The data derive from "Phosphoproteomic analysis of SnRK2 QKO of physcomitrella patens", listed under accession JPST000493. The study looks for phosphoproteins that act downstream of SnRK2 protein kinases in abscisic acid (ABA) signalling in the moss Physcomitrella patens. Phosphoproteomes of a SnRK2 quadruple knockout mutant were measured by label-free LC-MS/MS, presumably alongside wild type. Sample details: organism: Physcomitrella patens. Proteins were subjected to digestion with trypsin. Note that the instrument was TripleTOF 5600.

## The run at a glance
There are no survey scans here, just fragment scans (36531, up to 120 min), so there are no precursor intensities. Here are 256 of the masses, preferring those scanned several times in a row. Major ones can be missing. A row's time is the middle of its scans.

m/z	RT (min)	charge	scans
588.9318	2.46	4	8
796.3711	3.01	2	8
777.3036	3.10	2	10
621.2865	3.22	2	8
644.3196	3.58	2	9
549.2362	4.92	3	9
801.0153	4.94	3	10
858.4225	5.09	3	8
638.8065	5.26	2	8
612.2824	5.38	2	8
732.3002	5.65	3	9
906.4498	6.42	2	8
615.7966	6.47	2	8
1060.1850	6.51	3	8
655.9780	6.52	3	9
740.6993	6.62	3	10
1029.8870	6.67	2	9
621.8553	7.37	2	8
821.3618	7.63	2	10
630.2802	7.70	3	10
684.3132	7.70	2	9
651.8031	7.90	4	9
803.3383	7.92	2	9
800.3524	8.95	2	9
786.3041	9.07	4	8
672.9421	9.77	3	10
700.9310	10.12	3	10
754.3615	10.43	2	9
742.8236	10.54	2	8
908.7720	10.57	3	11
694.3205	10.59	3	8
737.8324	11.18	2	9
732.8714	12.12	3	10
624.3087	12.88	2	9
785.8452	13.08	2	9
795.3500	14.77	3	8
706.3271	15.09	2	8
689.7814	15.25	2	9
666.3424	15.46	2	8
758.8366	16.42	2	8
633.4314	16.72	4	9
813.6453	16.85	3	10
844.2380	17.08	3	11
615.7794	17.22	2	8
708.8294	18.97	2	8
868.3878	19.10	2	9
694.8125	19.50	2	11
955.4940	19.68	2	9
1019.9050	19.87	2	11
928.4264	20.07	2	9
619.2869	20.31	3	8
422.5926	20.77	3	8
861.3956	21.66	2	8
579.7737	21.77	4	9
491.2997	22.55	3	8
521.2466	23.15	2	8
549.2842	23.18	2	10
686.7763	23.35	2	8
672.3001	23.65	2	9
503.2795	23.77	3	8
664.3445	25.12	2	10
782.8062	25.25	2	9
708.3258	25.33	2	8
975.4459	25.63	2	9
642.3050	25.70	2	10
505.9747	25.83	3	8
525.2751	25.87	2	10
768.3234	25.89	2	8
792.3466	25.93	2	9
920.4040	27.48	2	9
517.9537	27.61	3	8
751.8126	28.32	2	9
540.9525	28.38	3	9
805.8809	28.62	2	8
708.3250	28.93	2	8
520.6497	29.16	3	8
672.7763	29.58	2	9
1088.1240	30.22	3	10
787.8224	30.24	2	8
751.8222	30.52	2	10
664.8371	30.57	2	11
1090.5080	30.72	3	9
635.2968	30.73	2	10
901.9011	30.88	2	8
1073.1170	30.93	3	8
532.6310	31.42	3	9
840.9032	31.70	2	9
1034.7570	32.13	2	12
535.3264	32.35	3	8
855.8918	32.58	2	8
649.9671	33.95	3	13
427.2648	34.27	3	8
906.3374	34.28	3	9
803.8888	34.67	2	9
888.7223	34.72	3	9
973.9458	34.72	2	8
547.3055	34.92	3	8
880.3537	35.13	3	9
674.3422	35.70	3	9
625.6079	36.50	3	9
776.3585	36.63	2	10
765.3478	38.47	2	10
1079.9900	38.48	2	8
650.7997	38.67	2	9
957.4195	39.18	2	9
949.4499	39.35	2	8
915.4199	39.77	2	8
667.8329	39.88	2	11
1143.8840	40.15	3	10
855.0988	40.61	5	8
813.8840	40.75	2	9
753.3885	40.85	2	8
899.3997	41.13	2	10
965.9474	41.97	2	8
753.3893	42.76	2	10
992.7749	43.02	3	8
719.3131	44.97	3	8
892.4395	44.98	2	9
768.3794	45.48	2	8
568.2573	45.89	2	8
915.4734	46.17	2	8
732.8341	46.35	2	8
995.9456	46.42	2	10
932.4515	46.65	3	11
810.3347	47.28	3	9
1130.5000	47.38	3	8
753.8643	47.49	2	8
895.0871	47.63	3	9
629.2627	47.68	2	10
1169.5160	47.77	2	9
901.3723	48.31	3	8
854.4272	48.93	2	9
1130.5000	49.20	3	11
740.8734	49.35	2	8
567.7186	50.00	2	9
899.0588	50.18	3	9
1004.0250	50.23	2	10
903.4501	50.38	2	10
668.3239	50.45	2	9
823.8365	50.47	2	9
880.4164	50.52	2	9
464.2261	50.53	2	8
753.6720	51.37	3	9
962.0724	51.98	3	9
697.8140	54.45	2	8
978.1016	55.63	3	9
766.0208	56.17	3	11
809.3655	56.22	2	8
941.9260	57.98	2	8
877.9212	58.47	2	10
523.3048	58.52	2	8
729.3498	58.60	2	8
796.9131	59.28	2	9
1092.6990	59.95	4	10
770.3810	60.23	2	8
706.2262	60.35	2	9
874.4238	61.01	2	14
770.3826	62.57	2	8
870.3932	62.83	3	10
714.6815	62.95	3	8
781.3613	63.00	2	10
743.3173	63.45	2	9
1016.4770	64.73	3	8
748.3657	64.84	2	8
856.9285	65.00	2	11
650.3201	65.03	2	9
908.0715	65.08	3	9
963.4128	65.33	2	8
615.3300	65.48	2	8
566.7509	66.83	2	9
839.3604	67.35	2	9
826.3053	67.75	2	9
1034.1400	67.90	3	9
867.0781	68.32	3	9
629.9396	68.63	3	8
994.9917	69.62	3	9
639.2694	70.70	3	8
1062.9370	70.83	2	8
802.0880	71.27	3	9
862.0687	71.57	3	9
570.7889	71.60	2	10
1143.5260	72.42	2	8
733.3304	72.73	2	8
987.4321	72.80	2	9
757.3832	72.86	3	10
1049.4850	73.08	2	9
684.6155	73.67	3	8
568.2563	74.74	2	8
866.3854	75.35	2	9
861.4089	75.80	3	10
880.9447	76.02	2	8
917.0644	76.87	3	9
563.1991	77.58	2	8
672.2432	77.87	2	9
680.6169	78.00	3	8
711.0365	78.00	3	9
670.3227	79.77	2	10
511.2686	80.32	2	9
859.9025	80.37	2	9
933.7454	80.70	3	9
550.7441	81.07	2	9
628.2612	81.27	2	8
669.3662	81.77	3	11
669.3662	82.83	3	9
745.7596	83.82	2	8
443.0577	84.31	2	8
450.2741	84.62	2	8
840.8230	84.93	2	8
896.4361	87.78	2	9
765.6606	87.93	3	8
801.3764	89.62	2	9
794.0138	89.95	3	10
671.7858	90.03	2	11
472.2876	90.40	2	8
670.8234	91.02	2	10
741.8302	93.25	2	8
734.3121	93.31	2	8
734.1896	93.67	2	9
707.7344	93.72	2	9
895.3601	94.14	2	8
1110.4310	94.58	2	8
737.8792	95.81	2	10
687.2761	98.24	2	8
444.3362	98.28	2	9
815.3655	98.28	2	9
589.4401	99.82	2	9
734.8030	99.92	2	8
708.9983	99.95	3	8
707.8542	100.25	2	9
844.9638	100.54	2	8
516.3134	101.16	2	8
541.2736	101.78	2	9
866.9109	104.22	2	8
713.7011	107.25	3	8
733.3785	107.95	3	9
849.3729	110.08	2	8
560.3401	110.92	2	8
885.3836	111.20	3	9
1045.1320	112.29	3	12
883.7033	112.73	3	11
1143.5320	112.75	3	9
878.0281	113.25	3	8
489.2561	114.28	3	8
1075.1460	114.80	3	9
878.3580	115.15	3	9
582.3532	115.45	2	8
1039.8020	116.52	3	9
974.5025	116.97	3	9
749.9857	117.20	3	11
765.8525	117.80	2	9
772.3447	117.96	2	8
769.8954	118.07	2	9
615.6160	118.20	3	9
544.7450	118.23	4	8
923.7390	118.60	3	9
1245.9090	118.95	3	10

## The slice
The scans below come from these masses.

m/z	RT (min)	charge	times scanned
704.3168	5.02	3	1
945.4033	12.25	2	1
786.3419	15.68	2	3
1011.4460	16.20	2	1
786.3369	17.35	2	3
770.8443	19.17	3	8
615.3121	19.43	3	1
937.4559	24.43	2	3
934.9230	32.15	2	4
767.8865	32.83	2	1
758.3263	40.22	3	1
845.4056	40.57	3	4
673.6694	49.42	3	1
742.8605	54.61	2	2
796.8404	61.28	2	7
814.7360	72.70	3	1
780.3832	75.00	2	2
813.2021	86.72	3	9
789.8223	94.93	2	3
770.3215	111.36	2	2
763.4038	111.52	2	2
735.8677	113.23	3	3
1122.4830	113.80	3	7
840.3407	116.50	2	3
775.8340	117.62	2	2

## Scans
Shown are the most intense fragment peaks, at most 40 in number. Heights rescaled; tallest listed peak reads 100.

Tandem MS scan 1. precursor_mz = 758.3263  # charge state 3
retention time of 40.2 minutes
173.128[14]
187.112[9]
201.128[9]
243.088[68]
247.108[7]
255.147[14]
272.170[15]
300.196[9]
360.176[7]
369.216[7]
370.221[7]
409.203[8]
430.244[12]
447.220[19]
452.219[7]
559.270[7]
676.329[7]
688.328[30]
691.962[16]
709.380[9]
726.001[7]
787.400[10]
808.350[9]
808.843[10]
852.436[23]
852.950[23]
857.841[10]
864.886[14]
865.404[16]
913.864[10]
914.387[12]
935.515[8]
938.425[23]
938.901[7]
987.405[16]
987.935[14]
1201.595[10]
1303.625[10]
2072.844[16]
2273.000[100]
Potential peptides:
1) TVVM[+15.9949]IDS[+79.9663]DDEREVEESAPR, confident, 99%
Labelled peaks:
a(2) 173.128
y(2)-NH3 255.147
y(2) 272.170
b(3) 300.196
y(4) 430.244
b(4) 447.220
y(6) 688.328
y(7) 787.400
y(14)-H3PO4++ 808.350
b(14)-H3PO4++ 808.843
b(14)++ 857.841
y(15)-H3PO4++ 864.886
y(15)++ 913.864
y(16)++ 987.405
y(17)-H3PO4++ 987.935
y(10) 1201.595
y(17) 2072.844

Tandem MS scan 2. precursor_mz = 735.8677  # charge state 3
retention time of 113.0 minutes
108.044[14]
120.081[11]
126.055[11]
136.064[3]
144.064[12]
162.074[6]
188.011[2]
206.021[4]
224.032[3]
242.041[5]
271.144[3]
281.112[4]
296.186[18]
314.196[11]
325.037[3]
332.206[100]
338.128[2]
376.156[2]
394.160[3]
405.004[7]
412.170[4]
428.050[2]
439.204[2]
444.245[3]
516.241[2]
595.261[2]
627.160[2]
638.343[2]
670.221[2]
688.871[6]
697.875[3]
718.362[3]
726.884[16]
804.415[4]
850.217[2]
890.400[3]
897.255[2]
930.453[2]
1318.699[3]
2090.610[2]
Potential peptides: unidentified

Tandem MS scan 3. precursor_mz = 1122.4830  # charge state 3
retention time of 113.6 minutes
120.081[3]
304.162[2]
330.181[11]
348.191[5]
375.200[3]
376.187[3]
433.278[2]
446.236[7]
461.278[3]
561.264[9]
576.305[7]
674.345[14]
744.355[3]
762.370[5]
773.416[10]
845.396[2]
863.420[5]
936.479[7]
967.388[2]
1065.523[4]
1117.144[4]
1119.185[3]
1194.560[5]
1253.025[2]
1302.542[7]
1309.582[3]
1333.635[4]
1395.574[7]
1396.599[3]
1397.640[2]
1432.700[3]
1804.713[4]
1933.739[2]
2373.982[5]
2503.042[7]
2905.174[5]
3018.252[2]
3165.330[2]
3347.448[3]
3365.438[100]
Potential peptides:
1) VTFLDGETGAENVVEC[+305.0682]SDEEYVLDAAER, fairly confident, 85%
Labelled peaks:
imm F 120.081
y(2) 304.162
b(3)-H2O 330.181
b(3) 348.191
y(3) 375.200
FLD internal 376.187
y(4) 446.236
b(4) 461.278
y(5) 561.264
b(5) 576.305
y(6) 674.345
b(7)-H2O 744.355
b(7) 762.370
y(7) 773.416
b(8)-H2O 845.396
b(8) 863.420
y(8) 936.479
y(14)++ 967.388
y(9) 1065.523
y(10) 1194.560
y(21)++ 1302.542
y(11) 1309.582
b(13) 1333.635
y(23)++ 1395.574
b(14) 1432.700
y(13) 1804.713
y(14) 1933.739
y(20) 2503.042
y(24) 2905.174
y(25) 3018.252
y(26) 3165.330
p 3365.438

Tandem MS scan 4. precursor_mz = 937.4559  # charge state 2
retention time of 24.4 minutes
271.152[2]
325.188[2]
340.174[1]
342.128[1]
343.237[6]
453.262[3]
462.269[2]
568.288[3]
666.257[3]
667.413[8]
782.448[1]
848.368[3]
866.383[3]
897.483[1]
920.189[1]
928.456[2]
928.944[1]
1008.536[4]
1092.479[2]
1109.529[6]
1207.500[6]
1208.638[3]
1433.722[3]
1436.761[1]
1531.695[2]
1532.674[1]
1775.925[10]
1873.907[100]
Potential peptides:
1) RNS[+79.9663]IDSLPEDPVQPVK, confident, 99%
Labelled peaks:
b(2) 271.152
PVQ internal 325.188
b(3)-H3PO4 340.174
PED internal 342.128
y(3) 343.237
b(4)-H3PO4 453.262
b(5)-H3PO4 568.288
b(5) 666.257
y(6) 667.413
y(7) 782.448
b(7)-H2O 848.368
b(7) 866.383
p-H2O++ 928.456
p-NH3++ 928.944
y(9) 1008.536
b(9) 1092.479
b(10)-H3PO4 1109.529
b(10) 1207.500
y(11) 1208.638
b(13)-H3PO4 1433.722
y(13) 1436.761
b(13) 1531.695
p 1873.907

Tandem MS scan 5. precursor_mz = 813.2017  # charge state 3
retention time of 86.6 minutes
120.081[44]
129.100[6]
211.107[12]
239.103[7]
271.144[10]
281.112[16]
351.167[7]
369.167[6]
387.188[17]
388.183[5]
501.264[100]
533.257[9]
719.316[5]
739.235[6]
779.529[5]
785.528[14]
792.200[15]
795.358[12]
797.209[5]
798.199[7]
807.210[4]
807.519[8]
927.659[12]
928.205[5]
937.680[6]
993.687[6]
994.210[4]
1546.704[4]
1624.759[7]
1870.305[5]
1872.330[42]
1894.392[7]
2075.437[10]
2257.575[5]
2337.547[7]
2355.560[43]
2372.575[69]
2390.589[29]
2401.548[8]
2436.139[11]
Potential peptides: none found

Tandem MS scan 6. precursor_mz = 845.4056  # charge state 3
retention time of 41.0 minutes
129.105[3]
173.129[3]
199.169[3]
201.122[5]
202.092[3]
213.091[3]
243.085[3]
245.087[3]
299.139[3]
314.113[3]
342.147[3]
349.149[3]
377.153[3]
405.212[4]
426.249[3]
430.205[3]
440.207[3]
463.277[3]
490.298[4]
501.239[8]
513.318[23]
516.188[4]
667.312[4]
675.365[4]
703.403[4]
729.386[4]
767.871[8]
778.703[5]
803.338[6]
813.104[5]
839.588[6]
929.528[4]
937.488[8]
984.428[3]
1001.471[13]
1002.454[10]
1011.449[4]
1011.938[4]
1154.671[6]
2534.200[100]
Potential peptides:
1) SIFGLGKPEPKS[+79.9663]PDPEM[+15.9949]DPQLR, fairly confident, 90%
Labelled peaks:
a(2) 173.129
b(2) 201.122
b(4) 405.212
y(8)++ 501.239
y(4) 513.318
b(7) 703.403
y(20)+++ 778.703
y(13)++ 803.338
b(9) 929.528
y(8)-NH3 984.428
y(8) 1001.471
b(18)-H2O++ 1002.454
b(18)++ 1011.449
b(11) 1154.671
p 2534.200

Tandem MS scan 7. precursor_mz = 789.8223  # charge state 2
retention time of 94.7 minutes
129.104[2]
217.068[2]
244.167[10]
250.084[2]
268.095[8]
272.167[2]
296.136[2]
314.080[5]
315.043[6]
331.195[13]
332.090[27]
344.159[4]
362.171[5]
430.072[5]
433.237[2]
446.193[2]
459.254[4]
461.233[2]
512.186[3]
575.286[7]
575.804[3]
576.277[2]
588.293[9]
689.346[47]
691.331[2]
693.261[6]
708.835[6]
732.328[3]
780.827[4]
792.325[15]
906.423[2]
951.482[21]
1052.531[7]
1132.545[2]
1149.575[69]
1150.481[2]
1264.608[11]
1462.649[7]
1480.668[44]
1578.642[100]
Potential peptides:
1) S[+79.9663]M[+15.9949]DPTYVTEQSPK, confident, 99%
Labelled peaks:
y(1)-H2O 129.104
b(2)-H3PO4 217.068
y(2) 244.167
b(2) 315.043
y(3) 331.195
b(3)-H3PO4 332.090
PTY-H2O internal 344.159
PTY internal 362.171
b(3) 430.072
y(4) 459.254
y(10)++ 575.286
y(5) 588.293
y(6) 689.346
PTYVTE internal 691.331
b(6)-H3PO4 693.261
p-H2O++ 780.827
b(7)-H3PO4 792.325
y(8) 951.482
y(9) 1052.531
y(10)-NH3 1132.545
y(10) 1149.575
b(10)-H3PO4 1150.481
y(11) 1264.608
p 1578.642

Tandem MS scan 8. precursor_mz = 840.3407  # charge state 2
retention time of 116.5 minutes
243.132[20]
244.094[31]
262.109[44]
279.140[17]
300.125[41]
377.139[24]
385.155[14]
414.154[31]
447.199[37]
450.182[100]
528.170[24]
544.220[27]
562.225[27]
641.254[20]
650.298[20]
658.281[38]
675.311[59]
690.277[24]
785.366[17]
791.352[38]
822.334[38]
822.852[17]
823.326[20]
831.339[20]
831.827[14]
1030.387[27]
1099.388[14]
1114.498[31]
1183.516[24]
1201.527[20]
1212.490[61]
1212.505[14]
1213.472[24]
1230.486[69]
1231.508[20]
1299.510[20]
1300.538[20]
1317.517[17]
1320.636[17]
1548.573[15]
Potential peptides:
1) LETVDS[+79.9663]GTM[+15.9949]SISTEN, tentative, 45%
2) LETVDSGT[+79.9663]M[+15.9949]SISTEN, doubtful, 15%
3) LET[+79.9663]VDSGTM[+15.9949]SISTEN, doubtful, 5%
Labelled peaks for the first candidate:
b(2) 243.132
y(2)-H2O 244.094
y(4) 450.182
y(6) 650.298
b(8)-H3PO4 785.366
p-H3PO4++ 791.352
p-H2O++ 831.339
p-NH3++ 831.827
b(9) 1030.387
b(10)-H2O 1099.388
b(11)-H2O 1212.490
b(11) 1230.486
b(12)-H2O 1299.510
b(12) 1317.517
y(14)-H2O 1548.573

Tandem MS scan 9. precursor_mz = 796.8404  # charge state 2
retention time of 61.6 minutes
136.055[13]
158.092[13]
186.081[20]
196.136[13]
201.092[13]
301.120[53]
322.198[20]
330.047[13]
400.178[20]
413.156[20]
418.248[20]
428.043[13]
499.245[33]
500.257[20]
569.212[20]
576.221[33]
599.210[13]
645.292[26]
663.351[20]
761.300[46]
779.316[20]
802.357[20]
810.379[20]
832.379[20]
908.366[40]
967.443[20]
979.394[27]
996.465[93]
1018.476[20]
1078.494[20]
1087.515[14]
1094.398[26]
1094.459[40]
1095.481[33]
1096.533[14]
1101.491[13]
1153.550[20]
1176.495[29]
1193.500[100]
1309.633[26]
Potential peptides:
1) NADVVDAFNASS[+79.9663]FR, tentative, 55%
2) NADVVDAFNAS[+79.9663]SFR, tentative, 45%
Labelled peaks for the first candidate:
a(2) 158.092
b(3) 301.120
b(4) 400.178
b(5) 499.245
y(4) 576.221
y(6) 761.300
y(7)-H3PO4 810.379
b(8) 832.379
y(7) 908.366
y(8) 979.394
y(9)-H3PO4 996.465
y(10)-NH3 1176.495
y(10) 1193.500
y(12)-H3PO4 1309.633

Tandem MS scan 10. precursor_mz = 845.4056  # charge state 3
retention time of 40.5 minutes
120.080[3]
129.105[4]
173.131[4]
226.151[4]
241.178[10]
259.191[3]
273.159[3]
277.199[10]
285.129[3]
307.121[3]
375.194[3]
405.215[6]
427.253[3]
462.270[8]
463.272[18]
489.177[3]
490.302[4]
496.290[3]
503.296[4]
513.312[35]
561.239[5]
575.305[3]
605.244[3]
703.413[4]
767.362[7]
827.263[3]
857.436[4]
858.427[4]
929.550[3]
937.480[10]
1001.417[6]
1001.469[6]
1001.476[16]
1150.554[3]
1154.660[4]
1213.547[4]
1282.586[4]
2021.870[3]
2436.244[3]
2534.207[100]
The same precursor as scan 6 and at about the same time. Recurring here: scan 6's b(4), b(7), b(11), y(4) and y(8).
Potential peptides:
1) SIFGLGKPEPKS[+79.9663]PDPEM[+15.9949]DPQLR, fairly confident, 90%
Labelled peaks:
imm F 120.080
a(2) 173.131
b(4) 405.215
y(4)-NH3 496.290
y(4) 513.312
b(7) 703.413
b(14)++ 767.362
y(8) 1001.469
b(11) 1154.660
y(10) 1213.547
y(11)-H3PO4 1282.586
b(18) 2021.870
p 2534.207

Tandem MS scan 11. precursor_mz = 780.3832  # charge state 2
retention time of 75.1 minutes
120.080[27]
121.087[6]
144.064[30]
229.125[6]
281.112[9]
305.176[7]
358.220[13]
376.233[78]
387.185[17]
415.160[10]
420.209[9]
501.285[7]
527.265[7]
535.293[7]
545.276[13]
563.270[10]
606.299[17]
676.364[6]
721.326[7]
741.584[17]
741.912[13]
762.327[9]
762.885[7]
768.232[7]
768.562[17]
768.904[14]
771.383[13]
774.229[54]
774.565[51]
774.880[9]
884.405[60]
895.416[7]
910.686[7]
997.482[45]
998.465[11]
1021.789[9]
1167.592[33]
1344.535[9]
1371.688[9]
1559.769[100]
Potential peptides:
1) STGFGLIYDSVDSAK, confident, 99%
Labelled peaks:
imm F 120.080
y(3) 305.176
y(4) 420.209
b(6)-H2O 545.276
y(6) 606.299
b(7) 676.364
y(7) 721.326
p-H2O++ 771.383
y(8) 884.405
y(9) 997.482
y(11) 1167.592
y(13) 1371.688

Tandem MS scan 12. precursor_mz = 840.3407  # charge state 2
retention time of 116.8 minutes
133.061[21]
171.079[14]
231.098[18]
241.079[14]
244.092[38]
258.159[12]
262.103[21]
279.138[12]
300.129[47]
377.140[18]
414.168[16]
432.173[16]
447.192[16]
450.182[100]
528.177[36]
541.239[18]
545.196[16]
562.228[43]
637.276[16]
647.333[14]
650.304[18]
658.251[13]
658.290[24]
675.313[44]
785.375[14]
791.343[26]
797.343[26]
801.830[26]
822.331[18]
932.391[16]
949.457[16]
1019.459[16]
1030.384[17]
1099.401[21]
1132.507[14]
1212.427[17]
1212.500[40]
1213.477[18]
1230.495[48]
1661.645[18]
Potential peptides:
1) LETVDS[+79.9663]GTM[+15.9949]SISTEN, tentative, 55%
2) LET[+79.9663]VDSGTM[+15.9949]SISTEN, doubtful, 15%
Labelled peaks for the first candidate:
y(1) 133.061
ET internal 231.098
y(2)-H2O 244.092
y(2) 262.103
y(4)-H2O 432.173
y(4) 450.182
y(6) 650.304
b(8)-H3PO4 785.375
p-H3PO4++ 791.343
y(7) 797.343
b(9)-H3PO4 932.391
b(9) 1030.384
b(10)-H2O 1099.401
b(11)-H3PO4 1132.507
b(11)-H2O 1212.500
b(11) 1230.495

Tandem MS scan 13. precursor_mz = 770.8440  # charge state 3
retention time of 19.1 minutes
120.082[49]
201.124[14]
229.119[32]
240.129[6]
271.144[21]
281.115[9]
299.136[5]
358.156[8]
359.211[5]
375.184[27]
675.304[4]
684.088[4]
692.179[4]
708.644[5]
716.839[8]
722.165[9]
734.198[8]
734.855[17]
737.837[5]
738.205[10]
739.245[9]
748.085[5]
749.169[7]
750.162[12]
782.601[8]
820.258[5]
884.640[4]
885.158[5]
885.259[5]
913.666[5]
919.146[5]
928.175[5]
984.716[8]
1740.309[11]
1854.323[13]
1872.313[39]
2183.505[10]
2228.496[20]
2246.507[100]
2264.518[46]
Potential peptides: unknown

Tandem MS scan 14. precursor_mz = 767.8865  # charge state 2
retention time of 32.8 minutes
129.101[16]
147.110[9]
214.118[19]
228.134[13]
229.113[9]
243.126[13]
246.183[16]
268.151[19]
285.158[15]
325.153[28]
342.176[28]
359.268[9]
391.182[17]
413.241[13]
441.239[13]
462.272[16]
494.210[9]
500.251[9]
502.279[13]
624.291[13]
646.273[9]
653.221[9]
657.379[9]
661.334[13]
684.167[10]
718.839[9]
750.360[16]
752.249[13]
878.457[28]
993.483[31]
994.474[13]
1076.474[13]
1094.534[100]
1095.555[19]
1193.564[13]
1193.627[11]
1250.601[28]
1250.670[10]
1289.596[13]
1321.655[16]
Potential peptides:
1) VNAGVTDDQFEIVK, fairly confident, 90%
Labelled peaks:
y(1)-H2O 129.101
y(1) 147.110
b(2) 214.118
AGV internal 228.134
y(2) 246.183
b(3) 285.158
b(4)-NH3 325.153
b(4) 342.176
y(3) 359.268
b(5) 441.239
y(12)++ 661.334
y(7) 878.457
y(8) 993.483
y(9) 1094.534
b(12) 1289.596
y(12) 1321.655

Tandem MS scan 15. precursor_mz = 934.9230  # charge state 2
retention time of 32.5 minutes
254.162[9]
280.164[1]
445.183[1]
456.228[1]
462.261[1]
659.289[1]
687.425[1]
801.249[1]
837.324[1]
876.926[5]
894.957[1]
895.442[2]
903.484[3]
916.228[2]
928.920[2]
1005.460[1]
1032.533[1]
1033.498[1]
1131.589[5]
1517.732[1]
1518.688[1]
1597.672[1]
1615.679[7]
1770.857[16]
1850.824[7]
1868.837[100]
Potential peptides:
1) RPSDS[+79.9663]DVESEALQVTR, leaning, 75%
2) RPS[+79.9663]DSDVESEALQVTR, doubtful, 10%
Labelled peaks for the first candidate:
b(2) 254.162
b(4) 456.228
y(6) 687.425
b(7) 837.324
y(8) 903.484
y(9) 1032.533
y(10) 1131.589
y(14)-H3PO4 1517.732
y(14)-H2O 1597.672
y(14) 1615.679
p 1868.837

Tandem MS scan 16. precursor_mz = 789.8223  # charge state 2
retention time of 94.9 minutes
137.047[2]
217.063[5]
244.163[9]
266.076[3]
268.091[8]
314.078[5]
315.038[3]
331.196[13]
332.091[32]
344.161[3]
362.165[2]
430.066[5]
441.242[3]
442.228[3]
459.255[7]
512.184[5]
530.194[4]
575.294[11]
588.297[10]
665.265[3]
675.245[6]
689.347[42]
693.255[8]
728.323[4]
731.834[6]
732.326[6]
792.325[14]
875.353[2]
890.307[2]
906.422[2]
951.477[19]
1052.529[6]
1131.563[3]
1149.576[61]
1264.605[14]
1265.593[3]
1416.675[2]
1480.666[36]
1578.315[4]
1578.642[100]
Same precursor as scan 7 and at about the same time. Shared peaks include that scan's y(4), y(5), y(6), y(8), y(9), y(10), y(10)++ and y(11).
Potential peptides:
1) S[+79.9663]M[+15.9949]DPTYVTEQSPK, confident, 99%
Labelled peaks:
b(2)-H3PO4 217.063
y(2) 244.163
b(2) 315.038
y(3) 331.196
b(3)-H3PO4 332.091
b(3) 430.066
y(4)-H2O 441.242
y(4)-NH3 442.228
y(4) 459.255
b(5)-H3PO4 530.194
y(10)++ 575.294
y(5) 588.297
y(6) 689.347
b(6)-H3PO4 693.255
b(7)-H3PO4 792.325
b(7) 890.307
y(8) 951.477
y(9) 1052.529
y(10)-H2O 1131.563
y(10) 1149.576
y(11) 1264.605
p 1578.642

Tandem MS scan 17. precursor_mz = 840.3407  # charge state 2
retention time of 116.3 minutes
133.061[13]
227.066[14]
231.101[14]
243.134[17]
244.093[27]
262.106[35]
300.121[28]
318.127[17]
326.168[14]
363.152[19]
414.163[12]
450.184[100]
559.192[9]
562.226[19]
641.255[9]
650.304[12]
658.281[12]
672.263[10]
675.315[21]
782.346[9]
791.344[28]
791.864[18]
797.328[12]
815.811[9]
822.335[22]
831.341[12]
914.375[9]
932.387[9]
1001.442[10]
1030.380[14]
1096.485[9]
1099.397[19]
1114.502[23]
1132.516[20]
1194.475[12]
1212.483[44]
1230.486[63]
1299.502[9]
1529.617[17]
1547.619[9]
Potential peptides:
1) LETVDS[+79.9663]GTM[+15.9949]SISTEN, tentative, 55%
2) LET[+79.9663]VDSGTM[+15.9949]SISTEN, tentative, 40%
Labelled peaks for the first candidate:
y(1) 133.061
b(2) 243.134
y(2)-H2O 244.093
y(2) 262.106
STE-H2O internal 300.121
STE internal 318.127
b(3)-H2O 326.168
y(3) 363.152
y(4) 450.184
y(6) 650.304
p-H3PO4++ 791.344
y(7) 797.328
p-H2O++ 831.341
b(9) 1030.380
b(10)-H2O 1099.397
b(11)-H3PO4 1132.516
b(11)-H2O 1212.483
b(11) 1230.486
b(12)-H2O 1299.502
b(14)-H2O 1529.617
b(14) 1547.619

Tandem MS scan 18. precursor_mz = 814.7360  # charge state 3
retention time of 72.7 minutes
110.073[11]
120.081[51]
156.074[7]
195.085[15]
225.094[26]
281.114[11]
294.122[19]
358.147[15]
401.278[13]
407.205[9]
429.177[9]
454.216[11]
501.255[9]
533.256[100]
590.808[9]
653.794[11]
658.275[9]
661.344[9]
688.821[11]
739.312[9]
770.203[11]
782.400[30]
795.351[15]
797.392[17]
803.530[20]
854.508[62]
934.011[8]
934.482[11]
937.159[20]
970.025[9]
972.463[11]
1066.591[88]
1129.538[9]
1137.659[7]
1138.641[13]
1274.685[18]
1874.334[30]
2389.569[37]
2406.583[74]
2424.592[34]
Potential peptides:
1) SHS[+79.9663]IAGDLHGIHAPDPVAADILR, tentative, 60%
2) S[+79.9663]HSIAGDLHGIHAPDPVAADILR, doubtful, 30%
Labelled peaks for the first candidate:
imm H 110.073
b(2) 225.094
b(3)-H3PO4 294.122
b(4)-H3PO4 407.205
b(13)++ 688.821
y(8) 854.508
y(18)++ 934.011
b(20)-H3PO4++ 972.463
y(10) 1066.591
y(12) 1274.685

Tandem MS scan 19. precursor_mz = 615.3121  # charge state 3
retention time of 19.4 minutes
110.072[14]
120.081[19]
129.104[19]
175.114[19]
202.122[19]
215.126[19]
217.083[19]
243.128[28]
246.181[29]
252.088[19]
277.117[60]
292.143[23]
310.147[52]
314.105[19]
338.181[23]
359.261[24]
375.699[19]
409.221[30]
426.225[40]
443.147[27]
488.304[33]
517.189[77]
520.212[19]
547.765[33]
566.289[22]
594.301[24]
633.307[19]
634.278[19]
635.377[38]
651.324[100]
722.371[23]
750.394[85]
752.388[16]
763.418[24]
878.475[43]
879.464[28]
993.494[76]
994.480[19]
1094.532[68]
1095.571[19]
Against scan 14, the neutral mass is about 309.16 Da heavier. Recurring here: that scan's y(2), y(3), y(7), y(8) and y(9). Moved by the same mass: scan 14's b(3) to 594.301 (b(6) here), b(4) to 651.324 (b(7) here), b(5) to 750.394 (b(8) here).
Potential peptides:
1) ATHVNAGVTDDQFEIVK, confident, 99%
Labelled peaks:
imm H 110.072
imm F 120.081
TD internal 217.083
y(2) 246.181
FE internal 277.117
b(3)-H2O 292.143
b(3) 310.147
THV internal 338.181
y(3) 359.261
b(8)++ 375.699
b(4) 409.221
b(9)++ 426.225
y(4) 488.304
y(9)++ 547.765
b(6) 594.301
b(7)-H2O 633.307
y(5) 635.377
b(7) 651.324
b(8) 750.394
y(7) 878.475
y(8) 993.494
y(9) 1094.532

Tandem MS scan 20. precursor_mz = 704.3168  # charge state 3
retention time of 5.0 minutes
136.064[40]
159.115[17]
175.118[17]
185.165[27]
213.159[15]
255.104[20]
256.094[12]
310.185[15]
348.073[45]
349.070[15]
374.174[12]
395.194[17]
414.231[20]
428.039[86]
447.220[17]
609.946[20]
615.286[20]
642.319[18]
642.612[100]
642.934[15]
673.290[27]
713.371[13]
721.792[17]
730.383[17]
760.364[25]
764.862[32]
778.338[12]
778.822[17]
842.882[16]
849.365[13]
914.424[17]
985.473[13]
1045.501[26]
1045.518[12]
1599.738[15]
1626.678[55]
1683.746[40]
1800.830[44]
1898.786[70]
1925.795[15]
Potential peptides:
1) LVNSAALDS[+79.9663]DGEEAAREGAR, fairly confident, 90%
Labelled peaks:
y(1) 175.118
a(2) 185.165
b(2) 213.159
b(4) 414.231
y(12)-H3PO4++ 615.286
y(6)-NH3 642.319
y(7)-NH3 713.371
y(13)++ 721.792
y(7) 730.383
y(15)-H3PO4++ 764.862
y(14)++ 778.338
y(16)++ 849.365
y(10) 1045.501
y(16)-H3PO4 1599.738
y(15) 1626.678
y(18)-H3PO4 1800.830
y(18) 1898.786

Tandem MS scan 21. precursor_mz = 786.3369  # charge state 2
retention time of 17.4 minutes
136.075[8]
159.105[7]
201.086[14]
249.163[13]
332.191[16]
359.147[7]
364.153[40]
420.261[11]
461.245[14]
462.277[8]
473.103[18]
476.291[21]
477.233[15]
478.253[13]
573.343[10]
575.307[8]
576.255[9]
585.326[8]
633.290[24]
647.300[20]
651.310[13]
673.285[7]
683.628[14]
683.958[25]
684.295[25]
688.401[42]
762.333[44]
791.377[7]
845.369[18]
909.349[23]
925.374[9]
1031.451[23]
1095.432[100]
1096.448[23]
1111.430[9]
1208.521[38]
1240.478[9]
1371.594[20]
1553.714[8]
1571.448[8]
Potential peptides:
1) AEYIWM[+15.9949]DGQ[+0.9840]EGQK, fairly confident, 95%
Labelled peaks:
imm Y 136.075
b(2) 201.086
y(3) 332.191
b(3) 364.153
b(4) 477.233
y(6) 647.300
y(7) 762.333
y(8) 909.349
b(7) 925.374
y(9) 1095.432
b(9) 1111.430
y(10) 1208.521
b(10) 1240.478
y(11) 1371.594

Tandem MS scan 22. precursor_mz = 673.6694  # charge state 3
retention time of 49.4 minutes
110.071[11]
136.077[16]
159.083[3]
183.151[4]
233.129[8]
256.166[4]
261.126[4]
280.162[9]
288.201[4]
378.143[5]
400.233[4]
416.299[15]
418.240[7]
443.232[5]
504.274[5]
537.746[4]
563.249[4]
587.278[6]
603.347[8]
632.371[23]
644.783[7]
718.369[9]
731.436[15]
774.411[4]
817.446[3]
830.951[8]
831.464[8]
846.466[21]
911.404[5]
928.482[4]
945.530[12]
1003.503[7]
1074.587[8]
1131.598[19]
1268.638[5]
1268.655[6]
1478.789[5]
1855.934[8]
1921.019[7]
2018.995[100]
Potential peptides:
1) YPLS[+79.9663]PLHGEVDVSEIRK, confident, 99%
Labelled peaks:
imm H 110.071
imm Y 136.077
a(2) 233.129
b(2) 261.126
PLS[+79.9663] internal 378.143
y(3) 416.299
b(4)-H3PO4 443.232
b(9)++ 537.746
b(10)++ 587.278
y(5) 632.371
b(11)++ 644.783
y(6) 731.436
y(14)-H3PO4++ 774.411
y(15)-H3PO4++ 830.951
y(7) 846.466
y(16)++ 928.482
y(8) 945.530
y(9) 1074.587
y(10) 1131.598
y(11) 1268.655
y(13) 1478.789
y(16) 1855.934
p 2018.995

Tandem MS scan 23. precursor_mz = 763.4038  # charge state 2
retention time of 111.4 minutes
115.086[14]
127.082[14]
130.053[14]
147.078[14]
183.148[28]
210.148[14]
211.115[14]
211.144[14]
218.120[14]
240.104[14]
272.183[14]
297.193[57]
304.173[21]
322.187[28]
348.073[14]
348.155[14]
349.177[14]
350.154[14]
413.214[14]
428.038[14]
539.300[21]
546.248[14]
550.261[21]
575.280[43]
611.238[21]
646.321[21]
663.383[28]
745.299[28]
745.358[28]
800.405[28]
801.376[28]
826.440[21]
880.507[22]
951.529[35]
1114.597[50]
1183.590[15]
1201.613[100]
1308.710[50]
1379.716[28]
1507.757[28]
Potential peptides:
1) GGPISYADLIHIAAQ, confident, 99%
Labelled peaks:
y(1) 147.078
HIA internal 322.187
y(5) 539.300
b(6) 575.280
b(7) 646.321
y(9) 951.529
y(10) 1114.597
y(11)-H2O 1183.590
y(11) 1201.613
b(13) 1308.710
b(14) 1379.716

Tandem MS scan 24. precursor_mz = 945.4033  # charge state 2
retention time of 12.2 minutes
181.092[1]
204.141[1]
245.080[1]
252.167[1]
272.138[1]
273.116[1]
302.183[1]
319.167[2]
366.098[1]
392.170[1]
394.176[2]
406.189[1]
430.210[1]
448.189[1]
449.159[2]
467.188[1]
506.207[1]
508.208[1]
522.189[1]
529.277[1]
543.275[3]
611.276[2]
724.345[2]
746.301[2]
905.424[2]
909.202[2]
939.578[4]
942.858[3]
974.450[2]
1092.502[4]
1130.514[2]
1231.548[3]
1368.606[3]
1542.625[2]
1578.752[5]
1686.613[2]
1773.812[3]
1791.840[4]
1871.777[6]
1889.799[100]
Potential peptides:
1) GSS[+79.9663]PIHTENYLYEDGK, leaning, 75%
2) GS[+79.9663]SPIHTENYLYEDGK, doubtful, 10%
Labelled peaks for the first candidate:
y(3) 319.167
b(5) 522.189
y(5) 611.276
y(6) 724.345
b(9)-H3PO4 905.424
y(9) 1130.514
y(10) 1231.548
y(11) 1368.606
y(13) 1578.752
p 1889.799

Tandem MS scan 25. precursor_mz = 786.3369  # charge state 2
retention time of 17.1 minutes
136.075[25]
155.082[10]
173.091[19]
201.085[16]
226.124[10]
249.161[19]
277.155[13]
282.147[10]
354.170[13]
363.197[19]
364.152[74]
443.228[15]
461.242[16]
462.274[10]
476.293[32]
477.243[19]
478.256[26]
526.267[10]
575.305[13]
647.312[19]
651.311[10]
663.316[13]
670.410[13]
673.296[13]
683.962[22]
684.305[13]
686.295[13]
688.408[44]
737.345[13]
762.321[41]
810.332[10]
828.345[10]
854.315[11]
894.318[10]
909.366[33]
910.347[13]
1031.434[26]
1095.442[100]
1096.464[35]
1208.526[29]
Same precursor as scan 21 and at about the same time. The peaks in common include that scan's b(2), b(3), b(4), y(6), y(7), y(8), y(9) and y(10).
Potential peptides:
1) AEYIWM[+15.9949]DGQ[+0.9840]EGQK, fairly confident, 95%
Labelled peaks:
imm Y 136.075
a(2) 173.091
b(2) 201.085
YI-CO internal 249.161
YI internal 277.155
b(3) 364.152
y(4)-H2O 443.228
y(4) 461.242
b(4) 477.243
y(6) 647.312
b(5) 663.316
y(11)++ 686.295
y(7) 762.321
y(8) 909.366
y(9) 1095.442
y(10) 1208.526

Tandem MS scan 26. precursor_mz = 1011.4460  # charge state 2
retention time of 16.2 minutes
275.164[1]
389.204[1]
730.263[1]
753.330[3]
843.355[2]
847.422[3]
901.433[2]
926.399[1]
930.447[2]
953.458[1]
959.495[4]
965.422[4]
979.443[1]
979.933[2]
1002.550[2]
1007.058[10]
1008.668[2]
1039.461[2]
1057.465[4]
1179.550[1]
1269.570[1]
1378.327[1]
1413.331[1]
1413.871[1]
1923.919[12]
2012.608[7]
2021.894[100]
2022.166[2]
Potential peptides:
1) RYS[+79.9663]QDITLPDTM[+15.9949]TEQK, fairly confident, 85%
Labelled peaks:
b(5) 730.263
y(6) 753.330
b(6) 843.355
b(8)-H3PO4 959.495
y(8) 965.422
p-CH4SO++ 979.443
b(8)-H2O 1039.461
b(8) 1057.465
y(10) 1179.550
b(10) 1269.570
p 2021.894

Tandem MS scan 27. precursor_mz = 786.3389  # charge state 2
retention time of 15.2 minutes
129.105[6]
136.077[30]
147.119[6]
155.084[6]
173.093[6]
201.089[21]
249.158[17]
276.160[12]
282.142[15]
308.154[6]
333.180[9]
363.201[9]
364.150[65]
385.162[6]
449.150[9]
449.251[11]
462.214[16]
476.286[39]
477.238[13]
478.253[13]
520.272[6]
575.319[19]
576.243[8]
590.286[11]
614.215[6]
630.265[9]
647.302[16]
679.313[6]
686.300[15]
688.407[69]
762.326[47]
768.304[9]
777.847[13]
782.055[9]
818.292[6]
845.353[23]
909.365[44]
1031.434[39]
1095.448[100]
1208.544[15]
Same precursor as scan 21, but 2 min earlier. A modification may sit on another residue here, which would move the fragments between the two sites. Recurring here: scan 21's b(2), b(3), b(4), y(6), y(7), y(8), y(9) and y(10).
Potential peptides:
1) AEYIWM[+15.9949]DGQEGQ[+0.9840]K, confident, 98%
Labelled peaks:
imm Y 136.077
a(2) 173.093
b(2) 201.089
y(2) 276.160
y(3) 333.180
b(3) 364.150
WM[+15.9949]D internal 449.150
y(4) 462.214
b(4) 477.238
y(5) 590.286
y(6)-NH3 630.265
y(6) 647.302
y(11)++ 686.300
y(7) 762.326
y(8) 909.365
y(9) 1095.448
y(10) 1208.544

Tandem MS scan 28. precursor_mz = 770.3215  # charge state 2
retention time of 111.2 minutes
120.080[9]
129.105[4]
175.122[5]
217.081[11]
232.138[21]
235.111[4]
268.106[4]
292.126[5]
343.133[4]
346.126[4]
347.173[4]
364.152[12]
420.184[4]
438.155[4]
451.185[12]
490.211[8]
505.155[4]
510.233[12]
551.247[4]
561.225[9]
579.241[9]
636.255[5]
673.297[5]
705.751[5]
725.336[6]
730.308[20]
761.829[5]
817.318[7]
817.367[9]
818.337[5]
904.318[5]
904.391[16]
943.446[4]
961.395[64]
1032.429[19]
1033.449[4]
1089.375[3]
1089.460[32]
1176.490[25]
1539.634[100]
Potential peptides:
1) TN[+0.9840]FSGAGSSGYYDGR, confident, 98%
Labelled peaks:
imm F 120.080
y(1) 175.122
b(2) 217.081
y(2) 232.138
y(3) 347.173
b(3) 364.152
b(4) 451.185
y(4) 510.233
a(6) 551.247
b(6)-H2O 561.225
b(6) 579.241
b(7) 636.255
y(5) 673.297
y(6) 730.308
y(8) 904.391
y(9) 961.395
y(10) 1032.429
y(11) 1089.460
y(12) 1176.490
p 1539.634

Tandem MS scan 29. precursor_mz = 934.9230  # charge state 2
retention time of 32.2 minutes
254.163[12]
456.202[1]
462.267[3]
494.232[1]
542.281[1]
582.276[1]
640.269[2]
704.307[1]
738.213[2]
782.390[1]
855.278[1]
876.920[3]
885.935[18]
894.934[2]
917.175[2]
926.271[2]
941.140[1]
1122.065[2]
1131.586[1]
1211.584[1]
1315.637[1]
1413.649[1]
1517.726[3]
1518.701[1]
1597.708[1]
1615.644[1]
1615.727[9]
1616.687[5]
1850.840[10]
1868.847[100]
Potential peptides:
1) RPSDS[+79.9663]DVESEALQVTR, tentative, 40%
2) RPSDSDVES[+79.9663]EALQVTR, doubtful, 10%
3) RPS[+79.9663]DSDVESEALQVTR, doubtful, 5%
Labelled peaks for the first candidate:
b(2) 254.163
b(6)-H3PO4 640.269
p-H3PO4++ 885.935
y(10) 1131.586
y(12)-H3PO4 1315.637
y(12) 1413.649
y(14)-H3PO4 1517.726
p 1868.847

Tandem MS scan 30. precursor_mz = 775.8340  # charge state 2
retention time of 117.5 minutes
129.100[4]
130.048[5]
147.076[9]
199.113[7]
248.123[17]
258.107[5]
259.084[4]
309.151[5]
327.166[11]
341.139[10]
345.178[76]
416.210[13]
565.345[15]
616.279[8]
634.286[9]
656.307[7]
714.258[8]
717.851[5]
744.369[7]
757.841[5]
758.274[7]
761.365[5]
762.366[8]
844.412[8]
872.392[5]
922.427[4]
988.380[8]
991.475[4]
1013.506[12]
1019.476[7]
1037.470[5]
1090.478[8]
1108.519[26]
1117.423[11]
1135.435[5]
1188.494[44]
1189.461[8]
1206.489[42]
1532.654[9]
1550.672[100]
Potential peptides:
1) EGS[+79.9663]QLHQQFAPTQ, confident, 99%
Labelled peaks:
y(1)-NH3 130.048
y(1) 147.076
y(2) 248.123
y(3)-H2O 327.166
y(3) 345.178
y(4) 416.210
b(6)-H3PO4 634.286
b(6)-H2O 714.258
b(7)-H3PO4 762.366
b(8) 988.380
b(9)-H3PO4 1037.470
b(10)-H3PO4 1108.519
b(9) 1135.435
b(10)-H2O 1188.494
b(10)-NH3 1189.461
b(10) 1206.489

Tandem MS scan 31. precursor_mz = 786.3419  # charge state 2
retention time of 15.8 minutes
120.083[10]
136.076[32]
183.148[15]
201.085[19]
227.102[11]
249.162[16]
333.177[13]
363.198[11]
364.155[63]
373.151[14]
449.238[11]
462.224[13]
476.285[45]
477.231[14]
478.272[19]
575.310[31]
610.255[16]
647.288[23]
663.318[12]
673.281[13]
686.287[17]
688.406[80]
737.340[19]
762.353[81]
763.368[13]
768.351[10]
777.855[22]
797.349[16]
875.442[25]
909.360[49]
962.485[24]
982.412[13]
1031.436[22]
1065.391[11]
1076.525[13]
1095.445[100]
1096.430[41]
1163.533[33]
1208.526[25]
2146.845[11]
The same precursor as scan 27. Shared peaks include that scan's b(4), y(3), y(4), y(6), y(8), y(9), y(10) and y(11)++.
Potential peptides:
1) AEYIWM[+15.9949]DGQEGQ[+0.9840]K, fairly confident, 85%
Labelled peaks:
imm Y 136.076
b(2) 201.085
y(3) 333.177
b(3) 364.155
y(7)-NH3++ 373.151
a(4) 449.238
y(4) 462.224
b(4) 477.231
y(6) 647.288
b(5) 663.318
y(11)++ 686.287
y(8) 909.360
b(8) 982.412
y(9) 1095.445
y(10) 1208.526

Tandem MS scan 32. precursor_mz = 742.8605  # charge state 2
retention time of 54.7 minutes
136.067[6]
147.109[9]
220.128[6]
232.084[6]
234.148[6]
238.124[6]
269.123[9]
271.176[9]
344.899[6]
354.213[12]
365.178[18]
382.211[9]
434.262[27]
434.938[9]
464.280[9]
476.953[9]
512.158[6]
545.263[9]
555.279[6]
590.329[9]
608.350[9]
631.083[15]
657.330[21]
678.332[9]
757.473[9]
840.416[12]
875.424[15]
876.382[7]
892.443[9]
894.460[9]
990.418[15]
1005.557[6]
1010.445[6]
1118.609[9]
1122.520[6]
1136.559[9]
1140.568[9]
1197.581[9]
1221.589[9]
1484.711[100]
Potential peptides:
1) GNPLLNSTGS[+79.9663]FAVK, leaning, 80%
2) GNPLLNS[+79.9663]TGSFAVK, doubtful, 10%
3) GNPLLNST[+79.9663]GSFAVK, doubtful, 5%
Labelled peaks for the first candidate:
b(3) 269.123
a(4) 354.213
b(4)-NH3 365.178
b(4) 382.211
y(4) 464.280
y(6)-H3PO4 590.329
y(12)-H3PO4++ 608.350
y(12)++ 657.330
y(8) 876.382
y(9)-H3PO4 892.443
y(9) 990.418
y(11)-H3PO4 1118.609
p 1484.711

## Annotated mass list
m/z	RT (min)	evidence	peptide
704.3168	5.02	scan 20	LVNSAALDS[+79.9663]DGEEAAREGAR
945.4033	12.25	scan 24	GSS[+79.9663]PIHTENYLYEDGK (site uncertain)
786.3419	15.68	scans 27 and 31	AEYIWM[+15.9949]DGQEGQ[+0.9840]K
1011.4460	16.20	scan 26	RYS[+79.9663]QDITLPDTM[+15.9949]TEQK
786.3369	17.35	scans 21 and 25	AEYIWM[+15.9949]DGQ[+0.9840]EGQK
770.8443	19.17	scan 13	unlabelled
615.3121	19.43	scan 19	ATHVNAGVTDDQFEIVK
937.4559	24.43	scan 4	RNS[+79.9663]IDSLPEDPVQPVK
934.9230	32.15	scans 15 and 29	RPSDS[+79.9663]DVESEALQVTR (site uncertain)
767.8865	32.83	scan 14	VNAGVTDDQFEIVK
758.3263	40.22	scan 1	TVVM[+15.9949]IDS[+79.9663]DDEREVEESAPR
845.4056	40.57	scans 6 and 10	SIFGLGKPEPKS[+79.9663]PDPEM[+15.9949]DPQLR
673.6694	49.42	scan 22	YPLS[+79.9663]PLHGEVDVSEIRK
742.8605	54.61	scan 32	GNPLLNSTGS[+79.9663]FAVK (site uncertain)
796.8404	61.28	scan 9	NADVVDAFNASS[+79.9663]FR (site uncertain)
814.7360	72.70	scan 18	SHS[+79.9663]IAGDLHGIHAPDPVAADILR (site uncertain)
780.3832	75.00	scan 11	STGFGLIYDSVDSAK
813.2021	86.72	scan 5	unlabelled
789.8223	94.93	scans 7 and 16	S[+79.9663]M[+15.9949]DPTYVTEQSPK
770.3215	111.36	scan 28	TN[+0.9840]FSGAGSSGYYDGR
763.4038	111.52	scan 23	GGPISYADLIHIAAQ
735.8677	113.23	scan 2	unlabelled
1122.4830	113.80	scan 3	VTFLDGETGAENVVEC[+305.0682]SDEEYVLDAAER
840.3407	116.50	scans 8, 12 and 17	LETVDS[+79.9663]GTM[+15.9949]SISTEN (site uncertain)
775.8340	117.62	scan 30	EGS[+79.9663]QLHQQFAPTQ